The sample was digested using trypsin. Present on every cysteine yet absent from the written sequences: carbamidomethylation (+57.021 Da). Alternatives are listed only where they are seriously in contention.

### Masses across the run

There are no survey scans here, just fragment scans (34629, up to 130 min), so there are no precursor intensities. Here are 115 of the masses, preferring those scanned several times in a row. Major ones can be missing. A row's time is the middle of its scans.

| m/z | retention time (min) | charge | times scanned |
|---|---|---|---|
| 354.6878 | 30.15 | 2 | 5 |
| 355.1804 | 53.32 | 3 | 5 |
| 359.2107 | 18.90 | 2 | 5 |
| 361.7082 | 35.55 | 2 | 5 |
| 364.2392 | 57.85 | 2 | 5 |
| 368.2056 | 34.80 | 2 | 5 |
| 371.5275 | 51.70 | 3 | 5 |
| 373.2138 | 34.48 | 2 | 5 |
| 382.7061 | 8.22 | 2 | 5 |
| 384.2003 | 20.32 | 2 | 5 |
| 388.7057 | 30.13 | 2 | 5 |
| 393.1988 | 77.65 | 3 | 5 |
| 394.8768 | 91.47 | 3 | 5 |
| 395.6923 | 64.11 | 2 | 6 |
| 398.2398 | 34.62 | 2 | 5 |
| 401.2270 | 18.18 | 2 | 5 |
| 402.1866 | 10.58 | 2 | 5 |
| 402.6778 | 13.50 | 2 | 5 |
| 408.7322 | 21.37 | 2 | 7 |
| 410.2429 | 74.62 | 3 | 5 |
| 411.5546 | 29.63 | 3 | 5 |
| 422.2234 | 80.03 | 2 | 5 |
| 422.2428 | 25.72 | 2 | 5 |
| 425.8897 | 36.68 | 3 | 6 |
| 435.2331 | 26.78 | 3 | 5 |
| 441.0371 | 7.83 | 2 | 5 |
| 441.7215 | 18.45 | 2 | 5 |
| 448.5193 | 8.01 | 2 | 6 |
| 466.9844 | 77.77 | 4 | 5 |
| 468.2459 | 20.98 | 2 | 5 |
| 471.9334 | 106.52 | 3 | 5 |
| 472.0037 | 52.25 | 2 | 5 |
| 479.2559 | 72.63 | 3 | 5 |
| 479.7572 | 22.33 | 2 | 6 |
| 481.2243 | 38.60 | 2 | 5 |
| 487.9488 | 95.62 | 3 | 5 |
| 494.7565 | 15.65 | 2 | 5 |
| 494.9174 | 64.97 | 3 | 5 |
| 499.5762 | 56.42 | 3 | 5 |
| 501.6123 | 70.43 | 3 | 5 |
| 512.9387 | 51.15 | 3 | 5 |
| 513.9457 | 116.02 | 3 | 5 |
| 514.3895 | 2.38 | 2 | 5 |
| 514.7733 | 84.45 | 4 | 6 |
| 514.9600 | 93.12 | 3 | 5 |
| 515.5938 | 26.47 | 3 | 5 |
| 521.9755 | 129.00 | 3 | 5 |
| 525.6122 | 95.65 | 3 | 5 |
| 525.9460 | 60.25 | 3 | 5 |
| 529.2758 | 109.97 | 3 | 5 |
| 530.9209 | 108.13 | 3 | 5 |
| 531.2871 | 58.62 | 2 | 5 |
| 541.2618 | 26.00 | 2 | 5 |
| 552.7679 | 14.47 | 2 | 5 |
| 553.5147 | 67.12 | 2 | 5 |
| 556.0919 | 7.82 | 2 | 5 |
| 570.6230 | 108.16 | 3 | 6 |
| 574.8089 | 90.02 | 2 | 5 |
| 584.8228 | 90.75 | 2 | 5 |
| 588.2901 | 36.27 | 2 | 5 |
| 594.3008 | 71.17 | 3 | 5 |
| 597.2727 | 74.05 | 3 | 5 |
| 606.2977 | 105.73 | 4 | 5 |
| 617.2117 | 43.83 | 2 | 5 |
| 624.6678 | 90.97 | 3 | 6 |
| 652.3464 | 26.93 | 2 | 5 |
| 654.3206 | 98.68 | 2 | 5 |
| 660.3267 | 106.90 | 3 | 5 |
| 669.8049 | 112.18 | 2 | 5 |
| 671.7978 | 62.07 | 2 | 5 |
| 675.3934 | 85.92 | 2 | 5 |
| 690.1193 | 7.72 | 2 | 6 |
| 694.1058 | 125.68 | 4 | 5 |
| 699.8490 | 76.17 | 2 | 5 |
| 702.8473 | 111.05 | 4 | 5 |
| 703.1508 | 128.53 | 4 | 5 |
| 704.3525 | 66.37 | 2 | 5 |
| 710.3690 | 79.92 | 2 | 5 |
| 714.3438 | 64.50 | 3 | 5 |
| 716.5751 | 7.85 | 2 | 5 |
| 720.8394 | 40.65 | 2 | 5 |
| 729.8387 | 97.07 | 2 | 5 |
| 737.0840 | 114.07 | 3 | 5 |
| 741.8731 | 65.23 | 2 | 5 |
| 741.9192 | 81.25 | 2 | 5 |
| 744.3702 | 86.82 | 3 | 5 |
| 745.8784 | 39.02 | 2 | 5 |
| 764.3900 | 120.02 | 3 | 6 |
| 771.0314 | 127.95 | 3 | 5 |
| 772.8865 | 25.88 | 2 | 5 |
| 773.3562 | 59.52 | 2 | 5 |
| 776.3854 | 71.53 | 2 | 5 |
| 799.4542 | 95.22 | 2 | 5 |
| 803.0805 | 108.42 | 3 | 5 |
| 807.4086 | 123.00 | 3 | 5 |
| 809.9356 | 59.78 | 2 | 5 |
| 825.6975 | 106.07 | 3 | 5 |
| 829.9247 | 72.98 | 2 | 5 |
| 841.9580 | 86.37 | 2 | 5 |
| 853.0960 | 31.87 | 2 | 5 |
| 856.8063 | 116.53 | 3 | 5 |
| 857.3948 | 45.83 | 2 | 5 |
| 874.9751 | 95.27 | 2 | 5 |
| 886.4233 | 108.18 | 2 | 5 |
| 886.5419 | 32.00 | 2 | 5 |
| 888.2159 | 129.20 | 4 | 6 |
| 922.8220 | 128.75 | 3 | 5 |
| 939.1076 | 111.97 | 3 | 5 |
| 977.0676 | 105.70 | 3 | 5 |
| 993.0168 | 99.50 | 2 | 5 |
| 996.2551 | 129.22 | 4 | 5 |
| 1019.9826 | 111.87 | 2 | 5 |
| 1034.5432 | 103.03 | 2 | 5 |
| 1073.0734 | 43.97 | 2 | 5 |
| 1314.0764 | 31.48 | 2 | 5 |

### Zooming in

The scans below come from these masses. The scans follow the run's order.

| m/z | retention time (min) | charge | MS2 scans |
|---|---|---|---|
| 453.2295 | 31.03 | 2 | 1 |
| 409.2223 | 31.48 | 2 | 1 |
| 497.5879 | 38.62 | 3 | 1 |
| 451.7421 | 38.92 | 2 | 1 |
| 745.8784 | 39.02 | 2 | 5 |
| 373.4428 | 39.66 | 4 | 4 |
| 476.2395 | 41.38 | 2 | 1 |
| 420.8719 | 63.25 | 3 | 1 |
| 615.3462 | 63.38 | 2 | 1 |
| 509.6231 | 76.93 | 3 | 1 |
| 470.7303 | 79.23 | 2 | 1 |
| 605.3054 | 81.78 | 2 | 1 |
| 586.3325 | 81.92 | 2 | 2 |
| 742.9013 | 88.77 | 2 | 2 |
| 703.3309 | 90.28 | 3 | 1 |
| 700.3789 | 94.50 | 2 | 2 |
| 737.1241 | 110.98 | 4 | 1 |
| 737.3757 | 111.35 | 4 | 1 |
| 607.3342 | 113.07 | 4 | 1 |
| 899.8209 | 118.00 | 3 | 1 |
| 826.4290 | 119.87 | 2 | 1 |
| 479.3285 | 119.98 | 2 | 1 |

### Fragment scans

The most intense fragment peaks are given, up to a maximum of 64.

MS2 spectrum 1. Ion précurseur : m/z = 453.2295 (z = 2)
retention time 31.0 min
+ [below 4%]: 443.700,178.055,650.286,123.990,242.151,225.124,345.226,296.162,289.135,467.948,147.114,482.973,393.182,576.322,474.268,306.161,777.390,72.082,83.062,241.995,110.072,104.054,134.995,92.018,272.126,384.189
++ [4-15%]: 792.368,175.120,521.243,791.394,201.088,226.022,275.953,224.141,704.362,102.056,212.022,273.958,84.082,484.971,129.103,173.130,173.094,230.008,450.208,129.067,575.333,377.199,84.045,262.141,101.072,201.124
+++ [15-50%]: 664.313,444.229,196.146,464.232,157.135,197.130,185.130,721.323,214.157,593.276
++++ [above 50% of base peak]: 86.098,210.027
Match: QIAESAMR (0.99)
What each peak is: y1 (175.120) | y2 (306.161) | y3 (377.199) | y4 (464.232) | y5 (593.276) | y6 (664.313) | b2 (242.151) | y2-NH3 (289.135) | b2-H2O (224.141) | b2-NH3 (225.124) | b3-NH3 (296.162) | a1 (101.072) | a2 (214.157) | prec-H2O++ (444.229) | int AE-CO (173.094) | int AE (201.088) | immonium E-H2O (84.045) | immonium L/I (86.098) | immonium E (102.056) | immonium M (104.054)
Apparently also in the isolation window: LAAEAGMDK, 2+, precursor 453.22. Ions: y1 (147.114) | b2 (185.130) | y2 (262.141) | y3 (393.182) | y4 (450.208) | y5 (521.243) | y6 (650.286) | y7 (721.323)

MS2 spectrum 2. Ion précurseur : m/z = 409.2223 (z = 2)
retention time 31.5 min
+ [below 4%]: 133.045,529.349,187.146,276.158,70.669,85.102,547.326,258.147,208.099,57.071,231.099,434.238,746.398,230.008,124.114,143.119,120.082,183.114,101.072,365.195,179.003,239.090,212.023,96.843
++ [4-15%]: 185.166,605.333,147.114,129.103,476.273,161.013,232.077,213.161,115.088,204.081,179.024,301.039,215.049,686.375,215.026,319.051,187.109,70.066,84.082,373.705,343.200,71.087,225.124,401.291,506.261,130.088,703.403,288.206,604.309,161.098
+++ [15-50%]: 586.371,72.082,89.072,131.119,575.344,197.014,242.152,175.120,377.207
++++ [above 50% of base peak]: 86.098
Match: ACGQLLR (0.99)
What each peak is: y1 (175.120) | y2 (288.206) | y3 (401.291) | y4 (529.349) | y5 (586.371) | y6 (746.398) | y6++ (373.705) | b2 (232.077) | y6-NH3++ (365.195) | a2 (204.081) | immonium L/I (86.098) | immonium Q (101.072) | immonium C(cam) (133.045)
Apparently also in the isolation window: LQVVTEK, 2+, precursor 408.75. Ions: y1 (147.114) | b2 (242.152) | y2 (276.158) | y3 (377.207) | y4 (476.273) | y5 (575.344) | y6 (703.403)

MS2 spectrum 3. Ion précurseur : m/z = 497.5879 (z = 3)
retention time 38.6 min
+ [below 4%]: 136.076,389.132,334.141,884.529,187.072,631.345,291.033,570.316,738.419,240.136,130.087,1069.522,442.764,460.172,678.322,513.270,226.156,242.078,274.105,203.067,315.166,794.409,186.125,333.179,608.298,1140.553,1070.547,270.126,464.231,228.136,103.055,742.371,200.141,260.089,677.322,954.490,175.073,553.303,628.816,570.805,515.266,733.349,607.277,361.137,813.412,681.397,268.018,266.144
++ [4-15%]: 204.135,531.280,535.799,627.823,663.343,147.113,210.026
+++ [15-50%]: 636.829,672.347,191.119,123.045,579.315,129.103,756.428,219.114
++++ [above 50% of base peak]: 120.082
Match: FADSGEKPKPTEGK (0.99)
What each peak is: y1 (147.113) | y2 (204.135) | y3 (333.179) | y5 (531.280) | y5++ (266.144) | y7 (756.428) | y8 (884.529) | y8++ (442.764) | y10++ (535.799) | y11++ (579.315) | y12++ (636.829) | y13++ (672.347) | b2 (219.114) | b3 (334.141) | y1-H2O (129.103) | y1-NH3 (130.087) | y2-H2O (186.125) | y3-H2O (315.166) | y5-H2O (513.270) | y7-H2O (738.419) | y11-NH3++ (570.805) | y12-H2O++ (627.823) | y13-H2O++ (663.343) | a2 (191.119) | int DS-CO (175.073) | int AD (187.072) | int DS (203.067) | int KP (226.156) | int DSG-H2O (242.078) | int DSG (260.089) | int ADS (274.105) | int DSGE (389.132) | int PKPTE (553.303) | immonium F (120.082)

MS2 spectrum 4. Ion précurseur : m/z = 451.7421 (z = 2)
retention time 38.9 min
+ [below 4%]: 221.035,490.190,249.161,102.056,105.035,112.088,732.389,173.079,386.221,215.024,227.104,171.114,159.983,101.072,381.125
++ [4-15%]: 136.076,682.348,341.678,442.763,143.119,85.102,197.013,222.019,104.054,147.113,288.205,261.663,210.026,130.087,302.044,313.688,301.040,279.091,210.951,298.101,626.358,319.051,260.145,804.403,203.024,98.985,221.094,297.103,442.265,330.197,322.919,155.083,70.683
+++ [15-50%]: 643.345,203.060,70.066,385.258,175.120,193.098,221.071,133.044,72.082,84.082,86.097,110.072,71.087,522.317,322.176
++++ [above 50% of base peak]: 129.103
Match: MKPEEIR (0.85)
What each peak is: y1 (175.120) | y2 (288.205) | y5 (643.345) | y5++ (322.176) | y6++ (386.221) | b2 (260.145) | immonium P (70.066) | immonium K-NH3 (84.082) | immonium L/I (86.097) | immonium E (102.056) | immonium M (104.054) | immonium R-NH3 (112.088)
Apparently also in the isolation window: GYCHPIR, 2+, precursor 451.72. Ions: b2 (221.094) | b3 (381.125) | y3 (385.258) | y4 (522.317) | y5 (682.348)

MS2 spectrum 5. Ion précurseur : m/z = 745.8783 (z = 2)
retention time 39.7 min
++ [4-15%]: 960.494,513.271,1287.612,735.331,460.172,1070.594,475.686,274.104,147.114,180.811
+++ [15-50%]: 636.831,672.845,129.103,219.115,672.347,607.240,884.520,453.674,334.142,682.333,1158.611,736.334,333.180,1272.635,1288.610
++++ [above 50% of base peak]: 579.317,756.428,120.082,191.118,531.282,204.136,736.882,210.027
Same neutral mass as scan 3, in a different charge state. Recurring here: scan 3's y2, y3, y5, y7, y8, y11++, y12++ and y13++.
Match: FADSGEKPKPTEGK (0.99)
What each peak is: y1 (147.114) | y2 (204.136) | y3 (333.180) | y5 (531.282) | y7 (756.428) | y8 (884.520) | y10 (1070.594) | y11++ (579.317) | y12 (1272.635) | y12++ (636.831) | y13++ (672.347) | b2 (219.115) | b3 (334.142) | b6 (607.240) | b7 (735.331) | b9 (960.494) | b12 (1287.612) | y1-H2O (129.103) | y5-H2O (513.271) | a2 (191.118) | prec-H2O++ (736.882) | int ADS (274.104) | immonium F (120.082) | y13++ 13C (672.845) | b12 13C (1288.610)

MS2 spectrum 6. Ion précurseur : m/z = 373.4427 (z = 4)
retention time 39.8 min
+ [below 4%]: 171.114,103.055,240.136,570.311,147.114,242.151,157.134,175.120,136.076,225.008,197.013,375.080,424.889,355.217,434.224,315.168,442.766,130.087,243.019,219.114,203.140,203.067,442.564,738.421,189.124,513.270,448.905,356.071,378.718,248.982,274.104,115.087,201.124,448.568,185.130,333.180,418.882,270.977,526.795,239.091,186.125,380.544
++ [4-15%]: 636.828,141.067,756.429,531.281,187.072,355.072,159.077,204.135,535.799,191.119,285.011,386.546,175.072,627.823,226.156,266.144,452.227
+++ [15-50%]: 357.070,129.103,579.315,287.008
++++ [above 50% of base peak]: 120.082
The same neutral mass as scan 3, in a different charge state. Recurring here: scan 3's y3, y5, y5++, y7, y8++, y10++, y11++ and y12++.
Match: FADSGEKPKPTEGK (0.99)
What each peak is: y1 (147.114) | y2 (204.135) | y3 (333.180) | y4 (434.224) | y5 (531.281) | y5++ (266.144) | y7 (756.429) | y7++ (378.718) | y8++ (442.766) | y10++ (535.799) | y11++ (579.315) | y11+++ (386.546) | y12++ (636.828) | y12+++ (424.889) | y13+++ (448.568) | b2 (219.114) | y1-H2O (129.103) | y1-NH3 (130.087) | y2-H2O (186.125) | y3-H2O (315.168) | y5-H2O (513.270) | y7-H2O (738.421) | y10-H2O++ (526.795) | y11-H2O++ (570.311) | y12-H2O++ (627.823) | a2 (191.119) | int AD-CO (159.077) | int DS-CO (175.072) | int AD (187.072) | int DS (203.067) | int KP (226.156) | int ADS (274.104) | immonium F (120.082) | y13+++ 13C (448.905)

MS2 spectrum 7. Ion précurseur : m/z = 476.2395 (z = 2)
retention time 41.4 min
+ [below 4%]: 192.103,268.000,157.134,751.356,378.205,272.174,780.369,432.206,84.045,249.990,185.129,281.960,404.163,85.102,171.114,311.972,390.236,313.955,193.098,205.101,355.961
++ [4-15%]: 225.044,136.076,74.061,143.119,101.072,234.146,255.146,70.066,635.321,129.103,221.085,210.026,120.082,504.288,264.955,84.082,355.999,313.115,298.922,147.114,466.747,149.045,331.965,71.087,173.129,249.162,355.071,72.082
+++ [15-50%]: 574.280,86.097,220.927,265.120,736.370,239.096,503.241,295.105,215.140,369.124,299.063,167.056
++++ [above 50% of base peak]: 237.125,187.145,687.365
Match: TYLAACPR (0.99)
What each peak is: y2 (272.174) | y3 (432.206) | y4 (503.241) | y5 (574.280) | y6 (687.365) | b2 (265.120) | b3 (378.205) | y2-NH3 (255.146) | a1 (74.061) | a2 (237.125) | int LA-CO (157.134) | int LA (185.129) | immonium P (70.066) | immonium L/I (86.097) | immonium Y (136.076)

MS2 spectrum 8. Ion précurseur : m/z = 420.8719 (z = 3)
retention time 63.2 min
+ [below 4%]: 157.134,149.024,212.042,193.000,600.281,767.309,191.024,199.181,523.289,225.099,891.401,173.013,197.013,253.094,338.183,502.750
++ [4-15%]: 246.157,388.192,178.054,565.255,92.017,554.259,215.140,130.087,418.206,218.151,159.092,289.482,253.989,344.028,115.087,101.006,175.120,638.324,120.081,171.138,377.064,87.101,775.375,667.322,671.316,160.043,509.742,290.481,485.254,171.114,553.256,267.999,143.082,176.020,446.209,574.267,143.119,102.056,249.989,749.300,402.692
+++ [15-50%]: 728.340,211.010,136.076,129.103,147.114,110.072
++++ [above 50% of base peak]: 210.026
Match: IEGWHDAAYAK (0.99)
What each peak is: y1 (147.114) | y2 (218.151) | y5 (523.289) | y6 (638.324) | y7 (775.375) | y7++ (388.192) | y9++ (509.742) | y10++ (574.267) | y1-H2O (129.103) | y1-NH3 (130.087) | y10-H2O++ (565.255) | a2 (215.140) | immonium E (102.056) | immonium H (110.072) | immonium Y (136.076) | immonium W (159.092)
Apparently also in the isolation window: IGADFYR, 2+, precursor 421.21. Ions: b2 (171.114) | y1 (175.120) | y2 (338.183) | y3 (485.254) | y4 (600.281) | y5 (671.316) | y6 (728.340)

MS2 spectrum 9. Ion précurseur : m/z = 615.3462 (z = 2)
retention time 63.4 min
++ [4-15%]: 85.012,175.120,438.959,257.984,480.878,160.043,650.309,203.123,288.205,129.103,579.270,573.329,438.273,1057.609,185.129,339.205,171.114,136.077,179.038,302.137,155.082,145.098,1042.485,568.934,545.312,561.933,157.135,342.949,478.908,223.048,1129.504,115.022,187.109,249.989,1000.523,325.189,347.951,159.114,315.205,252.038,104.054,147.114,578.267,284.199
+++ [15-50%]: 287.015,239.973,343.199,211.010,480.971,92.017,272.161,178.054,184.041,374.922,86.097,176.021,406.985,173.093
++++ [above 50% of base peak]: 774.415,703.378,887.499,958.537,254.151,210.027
Match: ATVALASAQELR (0.99)
What each peak is: y1 (175.120) | y2 (288.205) | y4 (545.312) | y6 (703.378) | y7 (774.415) | y8 (887.499) | y9 (958.537) | y10 (1057.609) | b2 (173.093) | b3 (272.161) | b4 (343.199) | b2-H2O (155.082) | b3-H2O (254.151) | b4-H2O (325.189) | b5-H2O (438.273) | a2 (145.098) | a4 (315.205) | int AL-CO (157.135) | int VA (171.114) | int AL (185.129) | int VAL (284.199) | immonium L/I (86.097)

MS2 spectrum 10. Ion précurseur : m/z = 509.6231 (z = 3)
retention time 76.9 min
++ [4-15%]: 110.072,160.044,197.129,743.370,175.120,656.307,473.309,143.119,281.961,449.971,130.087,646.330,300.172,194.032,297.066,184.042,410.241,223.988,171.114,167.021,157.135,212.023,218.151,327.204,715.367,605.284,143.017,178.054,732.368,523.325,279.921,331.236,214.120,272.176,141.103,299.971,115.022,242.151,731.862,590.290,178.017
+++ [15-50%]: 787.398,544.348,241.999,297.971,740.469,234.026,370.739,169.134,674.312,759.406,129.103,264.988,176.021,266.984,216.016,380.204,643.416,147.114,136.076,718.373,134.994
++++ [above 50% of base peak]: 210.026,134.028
Match: TGERETLPVAAALAK (0.99)
What each peak is: y1 (147.114) | y2 (218.151) | y3 (331.236) | y5 (473.309) | y6 (544.348) | y7 (643.416) | y8 (740.469) | y8++ (370.739) | b6 (674.312) | b7 (787.398) | y1-H2O (129.103) | y1-NH3 (130.087) | b6-H2O (656.307) | a7 (759.406) | int AAA (214.120) | int VAA (242.151) | int AAAL (327.204) | int PVAAA (410.241) | int PVAAAL (523.325)

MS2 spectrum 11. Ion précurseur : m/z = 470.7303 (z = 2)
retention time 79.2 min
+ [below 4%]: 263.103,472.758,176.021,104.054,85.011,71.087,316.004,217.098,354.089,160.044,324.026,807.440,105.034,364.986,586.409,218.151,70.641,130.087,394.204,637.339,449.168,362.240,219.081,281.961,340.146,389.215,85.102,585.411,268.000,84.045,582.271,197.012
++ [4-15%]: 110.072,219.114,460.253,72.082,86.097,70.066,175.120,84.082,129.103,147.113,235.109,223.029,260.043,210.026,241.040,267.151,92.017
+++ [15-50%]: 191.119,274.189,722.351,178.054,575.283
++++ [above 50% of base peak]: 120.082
Match: AFFDADVR (0.99)
What each peak is: y1 (175.120) | y2 (274.189) | y3 (389.215) | y4 (460.253) | y5 (575.283) | y6 (722.351) | b2 (219.114) | a2 (191.119) | int FD-CO (235.109) | int FD (263.103) | int FDAD (449.168) | immonium V (72.082) | immonium F (120.082)

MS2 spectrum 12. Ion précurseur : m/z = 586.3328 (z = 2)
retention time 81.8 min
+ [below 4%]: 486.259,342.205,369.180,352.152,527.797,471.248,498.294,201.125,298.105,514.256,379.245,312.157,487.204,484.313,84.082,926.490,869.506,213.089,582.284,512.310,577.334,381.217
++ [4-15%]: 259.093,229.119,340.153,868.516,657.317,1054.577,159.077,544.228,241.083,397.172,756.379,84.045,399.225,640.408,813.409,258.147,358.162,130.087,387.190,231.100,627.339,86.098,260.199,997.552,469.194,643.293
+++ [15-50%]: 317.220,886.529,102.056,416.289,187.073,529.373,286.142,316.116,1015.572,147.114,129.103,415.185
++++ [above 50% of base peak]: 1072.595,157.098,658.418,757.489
Match: VGEEVEIVGIK (0.99)
What each peak is: y1 (147.114) | y2 (260.199) | y3 (317.220) | y4 (416.289) | y5 (529.373) | y6 (658.418) | y7 (757.489) | y7++ (379.245) | y8 (886.529) | y9 (1015.572) | y10 (1072.595) | b2 (157.098) | b3 (286.142) | b4 (415.185) | b5 (514.256) | b6 (643.293) | b7 (756.379) | y1-NH3 (130.087) | y6-H2O (640.408) | y8-H2O (868.516) | y8-NH3 (869.506) | y10-H2O (1054.577) | y10-H2O++ (527.797) | b4-H2O (397.172) | a2 (129.103) | a3 (258.147) | a4 (387.190) | a5 (486.259) | prec-H2O++ (577.334) | int GE-CO (159.077) | int GE (187.073) | int EV-CO (201.125) | int EV (229.119) | int EE-CO (231.100) | int EE-H2O (241.083) | int EE (259.093) | int GEE-H2O (298.105) | int GEE (316.116) | int EEV-H2O (340.153) | int VEI (342.205) | int EEV (358.162) | int EIVG (399.225) | int EVEI (471.248) | int EEVE (487.204) | immonium E-H2O (84.045) | immonium K-NH3 (84.082) | immonium L/I (86.098) | immonium E (102.056)

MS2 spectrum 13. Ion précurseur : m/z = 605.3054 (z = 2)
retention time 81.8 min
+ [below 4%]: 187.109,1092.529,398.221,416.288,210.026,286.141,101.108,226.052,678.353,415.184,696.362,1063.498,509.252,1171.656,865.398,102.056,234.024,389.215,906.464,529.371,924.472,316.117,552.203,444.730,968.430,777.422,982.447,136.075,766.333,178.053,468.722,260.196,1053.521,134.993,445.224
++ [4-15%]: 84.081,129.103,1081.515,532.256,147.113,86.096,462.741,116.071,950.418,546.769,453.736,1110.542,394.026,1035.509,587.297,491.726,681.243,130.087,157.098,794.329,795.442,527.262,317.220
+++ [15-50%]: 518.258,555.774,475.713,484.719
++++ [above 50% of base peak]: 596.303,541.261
Against scan 12, this peptide measures about 37.95 Da heavier. The peaks in common include that scan's b2, b3, b4, y1, y2, y3, y4 and y5. Shifted by that mass, divided by the ion's charge: scan 12's b6 to 681.243, b7 to 794.329, y6 to 696.362, y7 to 795.442, y7++ to 398.221.
Match: VGEEVEIVGIK, carrying a calcium ion in place of two protons (+37.947 Da) at an undetermined site (0.90)
What each peak is: y1 (147.113) | y2 (260.196) | y3 (317.220) | y4 (416.288) | y5 (529.371) | y6 (696.362) | y7 (795.442) | y7++ (398.221) | y8 (924.472) | y8++ (462.741) | y9 (1053.521) | y9++ (527.262) | y10 (1110.542) | y10++ (555.774) | b2 (157.098) | b3 (286.141) | b4 (415.184) | b6 (681.243) | b7 (794.329) | b9 (950.418) | b10 (1063.498) | y1-NH3 (130.087) | y6-H2O (678.353) | y7-H2O (777.422) | y7-H2O++ (389.215) | y8-H2O (906.464) | y8-H2O++ (453.736) | y9-H2O (1035.509) | y9-H2O++ (518.258) | y10-H2O (1092.529) | y10-H2O++ (546.769) | a2 (129.103) | a7 (766.333) | prec-H2O++ (596.303) | int GEE (316.117) | immonium K-NH3 (84.081) | immonium L/I (86.096) | immonium K (101.108) | immonium E (102.056)

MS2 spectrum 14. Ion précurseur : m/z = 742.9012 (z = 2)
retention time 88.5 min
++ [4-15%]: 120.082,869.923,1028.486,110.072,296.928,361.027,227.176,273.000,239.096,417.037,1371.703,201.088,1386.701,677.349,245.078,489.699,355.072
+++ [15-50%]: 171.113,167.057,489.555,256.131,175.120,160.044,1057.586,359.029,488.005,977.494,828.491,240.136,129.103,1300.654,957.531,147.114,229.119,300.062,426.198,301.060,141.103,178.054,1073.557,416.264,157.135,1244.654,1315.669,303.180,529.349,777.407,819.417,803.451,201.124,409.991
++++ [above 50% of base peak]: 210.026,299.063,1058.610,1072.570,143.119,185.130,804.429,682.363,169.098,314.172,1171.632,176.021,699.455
Match: IAEVDEEGILIQR (0.99)
What each peak is: y1 (175.120) | y2 (303.180) | y3 (416.264) | y4 (529.349) | y6 (699.455) | y7 (828.491) | y8 (957.531) | y9 (1072.570) | y10 (1171.632) | y12 (1371.703) | b2 (185.130) | b3 (314.172) | y12-H2O++ (677.349) | a2 (157.135)

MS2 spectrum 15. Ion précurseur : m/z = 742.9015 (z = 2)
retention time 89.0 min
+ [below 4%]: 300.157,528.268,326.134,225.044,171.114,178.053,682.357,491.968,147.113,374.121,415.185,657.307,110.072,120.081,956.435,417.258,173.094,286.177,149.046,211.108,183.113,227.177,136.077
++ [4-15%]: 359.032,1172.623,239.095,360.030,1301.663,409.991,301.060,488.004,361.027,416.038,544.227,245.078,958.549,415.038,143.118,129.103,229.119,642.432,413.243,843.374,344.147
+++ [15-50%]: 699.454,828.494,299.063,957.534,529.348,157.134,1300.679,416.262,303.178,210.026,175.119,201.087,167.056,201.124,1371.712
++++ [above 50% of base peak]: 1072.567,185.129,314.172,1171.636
Same precursor as scan 14 and at about the same time. The peaks in common include scan 14's y3, y4, y6, y7, y8, y9, y10 and y12.
Match: IAEVDEEGILIQR (0.99)
What each peak is: y1 (175.119) | y2 (303.178) | y3 (416.262) | y4 (529.348) | y5 (642.432) | y6 (699.454) | y7 (828.494) | y8 (957.534) | y9 (1072.567) | y10 (1171.636) | y11 (1300.679) | y12 (1371.712) | b2 (185.129) | b3 (314.172) | b4 (413.243) | b5 (528.268) | b6 (657.307) | b8 (843.374) | a2 (157.134) | a3 (286.177) | int GI-CO (143.118) | int GI (171.114) | int AE-CO (173.094) | int AE (201.087) | int EV-CO (201.124) | int EV-H2O (211.108) | int IL (227.177) | int EV (229.119) | int DE (245.078) | int AEV (300.157) | int EVD-H2O (326.134) | int EVD (344.147) | int DEE (374.121) | int AEVD (415.185)

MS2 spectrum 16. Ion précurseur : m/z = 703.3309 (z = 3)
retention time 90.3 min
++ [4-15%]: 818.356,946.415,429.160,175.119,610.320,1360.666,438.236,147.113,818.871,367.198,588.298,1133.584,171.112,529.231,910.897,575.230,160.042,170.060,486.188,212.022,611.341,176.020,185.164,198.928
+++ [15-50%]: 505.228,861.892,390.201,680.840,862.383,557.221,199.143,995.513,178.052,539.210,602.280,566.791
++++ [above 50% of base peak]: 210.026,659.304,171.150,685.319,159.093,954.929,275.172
Match: not identified
Seems to contain ions of: VVWSCDPMHGNTITAAGYK, 3+, precursor 703.00. Ions: y1 (147.113) | b2 (199.143) | y3 (367.198) | y4 (438.236) | y6 (610.320) | y10 (995.513) | y13 (1360.666)

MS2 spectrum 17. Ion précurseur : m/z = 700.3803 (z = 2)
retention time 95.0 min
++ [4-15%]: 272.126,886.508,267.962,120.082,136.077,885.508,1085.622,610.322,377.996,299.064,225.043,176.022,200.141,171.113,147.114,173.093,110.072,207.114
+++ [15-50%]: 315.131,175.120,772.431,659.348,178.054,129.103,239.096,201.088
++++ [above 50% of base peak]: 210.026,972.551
Match: AENLSLLAQGLDR (0.99)
What each peak is: y1 (175.120) | y6 (659.348) | y7 (772.431) | y8 (885.508) | y9 (972.551) | y10 (1085.622) | b2 (201.088) | b3 (315.131) | b6-H2O (610.322) | a2 (173.093) | int GL (171.113)

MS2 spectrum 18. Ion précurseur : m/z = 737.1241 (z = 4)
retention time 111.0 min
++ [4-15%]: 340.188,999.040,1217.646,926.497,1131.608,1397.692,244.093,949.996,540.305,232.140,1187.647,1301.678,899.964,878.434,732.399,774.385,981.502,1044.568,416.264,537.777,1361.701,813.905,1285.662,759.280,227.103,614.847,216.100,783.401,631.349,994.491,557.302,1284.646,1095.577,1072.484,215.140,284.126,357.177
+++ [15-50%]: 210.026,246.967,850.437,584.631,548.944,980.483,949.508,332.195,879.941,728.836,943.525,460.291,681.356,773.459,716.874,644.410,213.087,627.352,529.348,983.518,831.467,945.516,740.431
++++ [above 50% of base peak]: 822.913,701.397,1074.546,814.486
Match: KYPEITVNELNPDAGSSDEIEAIKANK (0.99)
What each peak is: y3 (332.195) | y4 (460.291) | y6 (644.410) | y7 (773.459) | y11 (1217.646) | y13 (1361.701) | y13++ (681.356) | y14++ (716.874) | y15++ (774.385) | y16++ (822.913) | y16+++ (548.944) | y17++ (879.941) | b5 (631.349) | b6 (732.399) | b7 (831.467) | b8 (945.516) | b9 (1074.546) | b9++ (537.777) | b10 (1187.647) | b11 (1301.678) | y10-NH3++ (557.302) | y16-H2O++ (813.905) | b11-NH3 (1284.646) | int AGS (216.100) | int DAG (244.093) | int PDA (284.126) | int PEI (340.188) | int NEL (357.177) | int PEITV (540.305)
Apparently also in the isolation window: VNKGDIIADGPSTELGDLALGR, 3+, precursor 737.73. Ions: y2 (232.140) | y4 (416.264) | y5 (529.348) | b6 (627.352) | y7 (701.397) | b7 (740.431) | y8 (814.486) | b9 (926.497) | y9 (943.525) | b10 (983.518) | y11 (1131.608) | b14 (1397.692)

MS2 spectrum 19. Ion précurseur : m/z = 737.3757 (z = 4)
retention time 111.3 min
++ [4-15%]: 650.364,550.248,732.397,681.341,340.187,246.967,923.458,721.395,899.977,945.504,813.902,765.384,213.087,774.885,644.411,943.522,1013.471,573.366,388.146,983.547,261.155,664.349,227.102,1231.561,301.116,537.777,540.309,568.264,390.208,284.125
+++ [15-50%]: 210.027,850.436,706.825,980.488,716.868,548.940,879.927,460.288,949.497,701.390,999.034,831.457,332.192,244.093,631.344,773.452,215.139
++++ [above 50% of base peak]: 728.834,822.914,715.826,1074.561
Match: KYPEITVNELNPDAGSSDEIEAIKANK picked at isotope +1 (0.99)
What each peak is: y2 (261.155) | y3 (332.192) | y4 (460.288) | y5 (573.366) | y6 (644.411) | y7 (773.452) | y13++ (681.341) | y14++ (716.868) | y16++ (822.914) | y16+++ (548.940) | y17++ (879.927) | b5 (631.344) | b6 (732.397) | b7 (831.457) | b8 (945.504) | b9++ (537.777) | y15-H2O++ (765.384) | y16-H2O++ (813.902) | int PD (213.087) | int IT (215.139) | int PE (227.102) | int NE (244.093) | int PDA (284.125) | int PEI (340.187)

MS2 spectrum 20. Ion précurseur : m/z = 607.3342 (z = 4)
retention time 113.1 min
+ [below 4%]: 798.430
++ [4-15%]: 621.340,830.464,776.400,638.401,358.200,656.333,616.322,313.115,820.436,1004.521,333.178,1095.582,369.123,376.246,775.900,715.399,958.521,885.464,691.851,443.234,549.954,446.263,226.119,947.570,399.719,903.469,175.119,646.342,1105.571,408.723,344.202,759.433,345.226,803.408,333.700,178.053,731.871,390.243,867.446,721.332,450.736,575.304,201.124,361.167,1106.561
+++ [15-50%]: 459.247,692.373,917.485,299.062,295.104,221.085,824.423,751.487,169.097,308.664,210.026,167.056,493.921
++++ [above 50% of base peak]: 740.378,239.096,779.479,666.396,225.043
Match: LDRPLALPAPASEHQALAELGEK (0.99)
What each peak is: y3 (333.178) | y4 (446.263) | y5 (575.304) | y6 (646.342) | y7 (759.433) | y8 (830.464) | y9 (958.521) | y10 (1095.582) | y12++ (656.333) | y13++ (691.851) | y14++ (740.378) | y14+++ (493.921) | y15++ (775.900) | y16++ (824.423) | y16+++ (549.954) | b6 (666.396) | b6++ (333.700) | b7 (779.479) | b7++ (390.243) | b9 (947.570) | y14-NH3++ (731.871) | a2 (201.124) | a6 (638.401) | a7 (751.487) | int PA (169.097) | y15++ 13C (776.400)
Apparently also in the isolation window: HLVHEVTSPQAFEGLR, 3+, precursor 607.32. Ions: y1 (175.119) | y3 (345.226) | b5 (616.322) | y5 (621.340) | y6 (692.373) | y7 (820.436) | b8 (903.469) | y8 (917.485) | y9 (1004.521) | y10 (1105.571)

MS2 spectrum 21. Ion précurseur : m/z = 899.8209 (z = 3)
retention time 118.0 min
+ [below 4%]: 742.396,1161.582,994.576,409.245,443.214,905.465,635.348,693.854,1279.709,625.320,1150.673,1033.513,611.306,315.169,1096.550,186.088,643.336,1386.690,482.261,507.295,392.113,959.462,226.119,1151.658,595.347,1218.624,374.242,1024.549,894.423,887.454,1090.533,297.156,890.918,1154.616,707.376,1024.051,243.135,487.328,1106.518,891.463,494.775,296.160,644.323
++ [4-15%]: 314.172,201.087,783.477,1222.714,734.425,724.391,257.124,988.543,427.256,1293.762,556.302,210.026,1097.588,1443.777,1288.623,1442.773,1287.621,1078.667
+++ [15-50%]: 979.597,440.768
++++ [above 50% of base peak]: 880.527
Match: EAIIESVYQGAGSVAGSVVPPAQIGAVK (0.99)
What each peak is: y4 (374.242) | y5 (487.328) | y8 (783.477) | y9 (880.527) | y9++ (440.768) | y10 (979.597) | y11 (1078.667) | y13 (1222.714) | y14 (1293.762) | b2 (201.087) | b3 (314.172) | b4 (427.256) | b5 (556.302) | b6 (643.336) | b7 (742.396) | b8 (905.465) | b9 (1033.513) | b10 (1090.533) | b11 (1161.582) | b12 (1218.624) | b3-H2O (296.160) | b4-H2O (409.245) | b6-H2O (625.320) | b7-H2O (724.391) | b8-H2O (887.454) | b13-H2O (1287.621) | b13-NH3 (1288.623) | b14-H2O (1386.690) | int QG (186.088) | int IE (243.135) | int QGA (257.124) | int PAQ (297.156) | int AGSV (315.169) | int PPAQI (507.295)

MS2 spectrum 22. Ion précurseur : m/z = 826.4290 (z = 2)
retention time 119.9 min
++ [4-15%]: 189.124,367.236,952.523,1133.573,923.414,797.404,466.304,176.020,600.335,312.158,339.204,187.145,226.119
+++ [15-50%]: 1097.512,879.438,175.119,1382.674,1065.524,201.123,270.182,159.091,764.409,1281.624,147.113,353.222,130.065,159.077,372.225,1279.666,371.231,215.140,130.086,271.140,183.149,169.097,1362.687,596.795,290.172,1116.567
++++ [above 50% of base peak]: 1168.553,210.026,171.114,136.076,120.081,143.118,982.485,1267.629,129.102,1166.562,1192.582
Match: AVVTLADGQSIDVATGL + a sodium ion in place of a proton (+21.982 Da) (site open) (0.90)
What each peak is: y2 (189.124) | y3 (290.172) | y8 (797.404) | y10 (982.485) | y11 (1097.512) | y12 (1168.553) | y13 (1281.624) | y14 (1382.674) | b2 (171.114) | b3 (270.182) | b4 (371.231) | b12 (1192.582) | b14 (1362.687) | b4-H2O (353.222) | b5-H2O (466.304) | a2 (143.118)

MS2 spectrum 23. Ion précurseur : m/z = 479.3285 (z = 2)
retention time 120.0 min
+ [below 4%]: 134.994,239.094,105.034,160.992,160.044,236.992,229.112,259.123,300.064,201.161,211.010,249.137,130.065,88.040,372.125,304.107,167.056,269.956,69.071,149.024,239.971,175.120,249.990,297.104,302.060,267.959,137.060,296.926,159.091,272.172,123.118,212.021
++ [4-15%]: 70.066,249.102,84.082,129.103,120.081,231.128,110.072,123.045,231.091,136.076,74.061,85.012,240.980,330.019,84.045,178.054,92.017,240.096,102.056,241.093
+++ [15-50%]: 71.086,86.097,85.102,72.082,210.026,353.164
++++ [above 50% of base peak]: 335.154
Match: no reliable match

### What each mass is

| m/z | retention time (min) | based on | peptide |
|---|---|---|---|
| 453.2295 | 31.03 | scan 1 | QIAESAMR |
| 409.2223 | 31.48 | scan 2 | ACGQLLR |
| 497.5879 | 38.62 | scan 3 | FADSGEKPKPTEGK |
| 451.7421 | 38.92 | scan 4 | MKPEEIR |
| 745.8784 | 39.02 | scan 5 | FADSGEKPKPTEGK |
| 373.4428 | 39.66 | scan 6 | FADSGEKPKPTEGK |
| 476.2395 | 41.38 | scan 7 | TYLAACPR |
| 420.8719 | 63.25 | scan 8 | IEGWHDAAYAK |
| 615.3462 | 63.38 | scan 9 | ATVALASAQELR |
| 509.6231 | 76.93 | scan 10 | TGERETLPVAAALAK |
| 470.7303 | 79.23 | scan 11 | AFFDADVR |
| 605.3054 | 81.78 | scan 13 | VGEEVEIVGIK with a calcium ion in place of two protons (+37.947 Da); the site is not settled |
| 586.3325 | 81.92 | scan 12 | VGEEVEIVGIK |
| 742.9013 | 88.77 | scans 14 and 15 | IAEVDEEGILIQR |
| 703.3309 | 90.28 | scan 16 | unknown |
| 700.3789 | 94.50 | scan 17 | AENLSLLAQGLDR |
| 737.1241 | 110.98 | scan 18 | KYPEITVNELNPDAGSSDEIEAIKANK |
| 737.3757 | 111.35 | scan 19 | KYPEITVNELNPDAGSSDEIEAIKANK picked at isotope +1 |
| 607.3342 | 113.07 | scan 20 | LDRPLALPAPASEHQALAELGEK |
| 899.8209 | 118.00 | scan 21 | EAIIESVYQGAGSVAGSVVPPAQIGAVK |
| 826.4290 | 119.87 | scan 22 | AVVTLADGQSIDVATGL with a sodium ion in place of a proton (+21.982 Da) (unlocalised) |
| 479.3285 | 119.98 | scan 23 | unknown |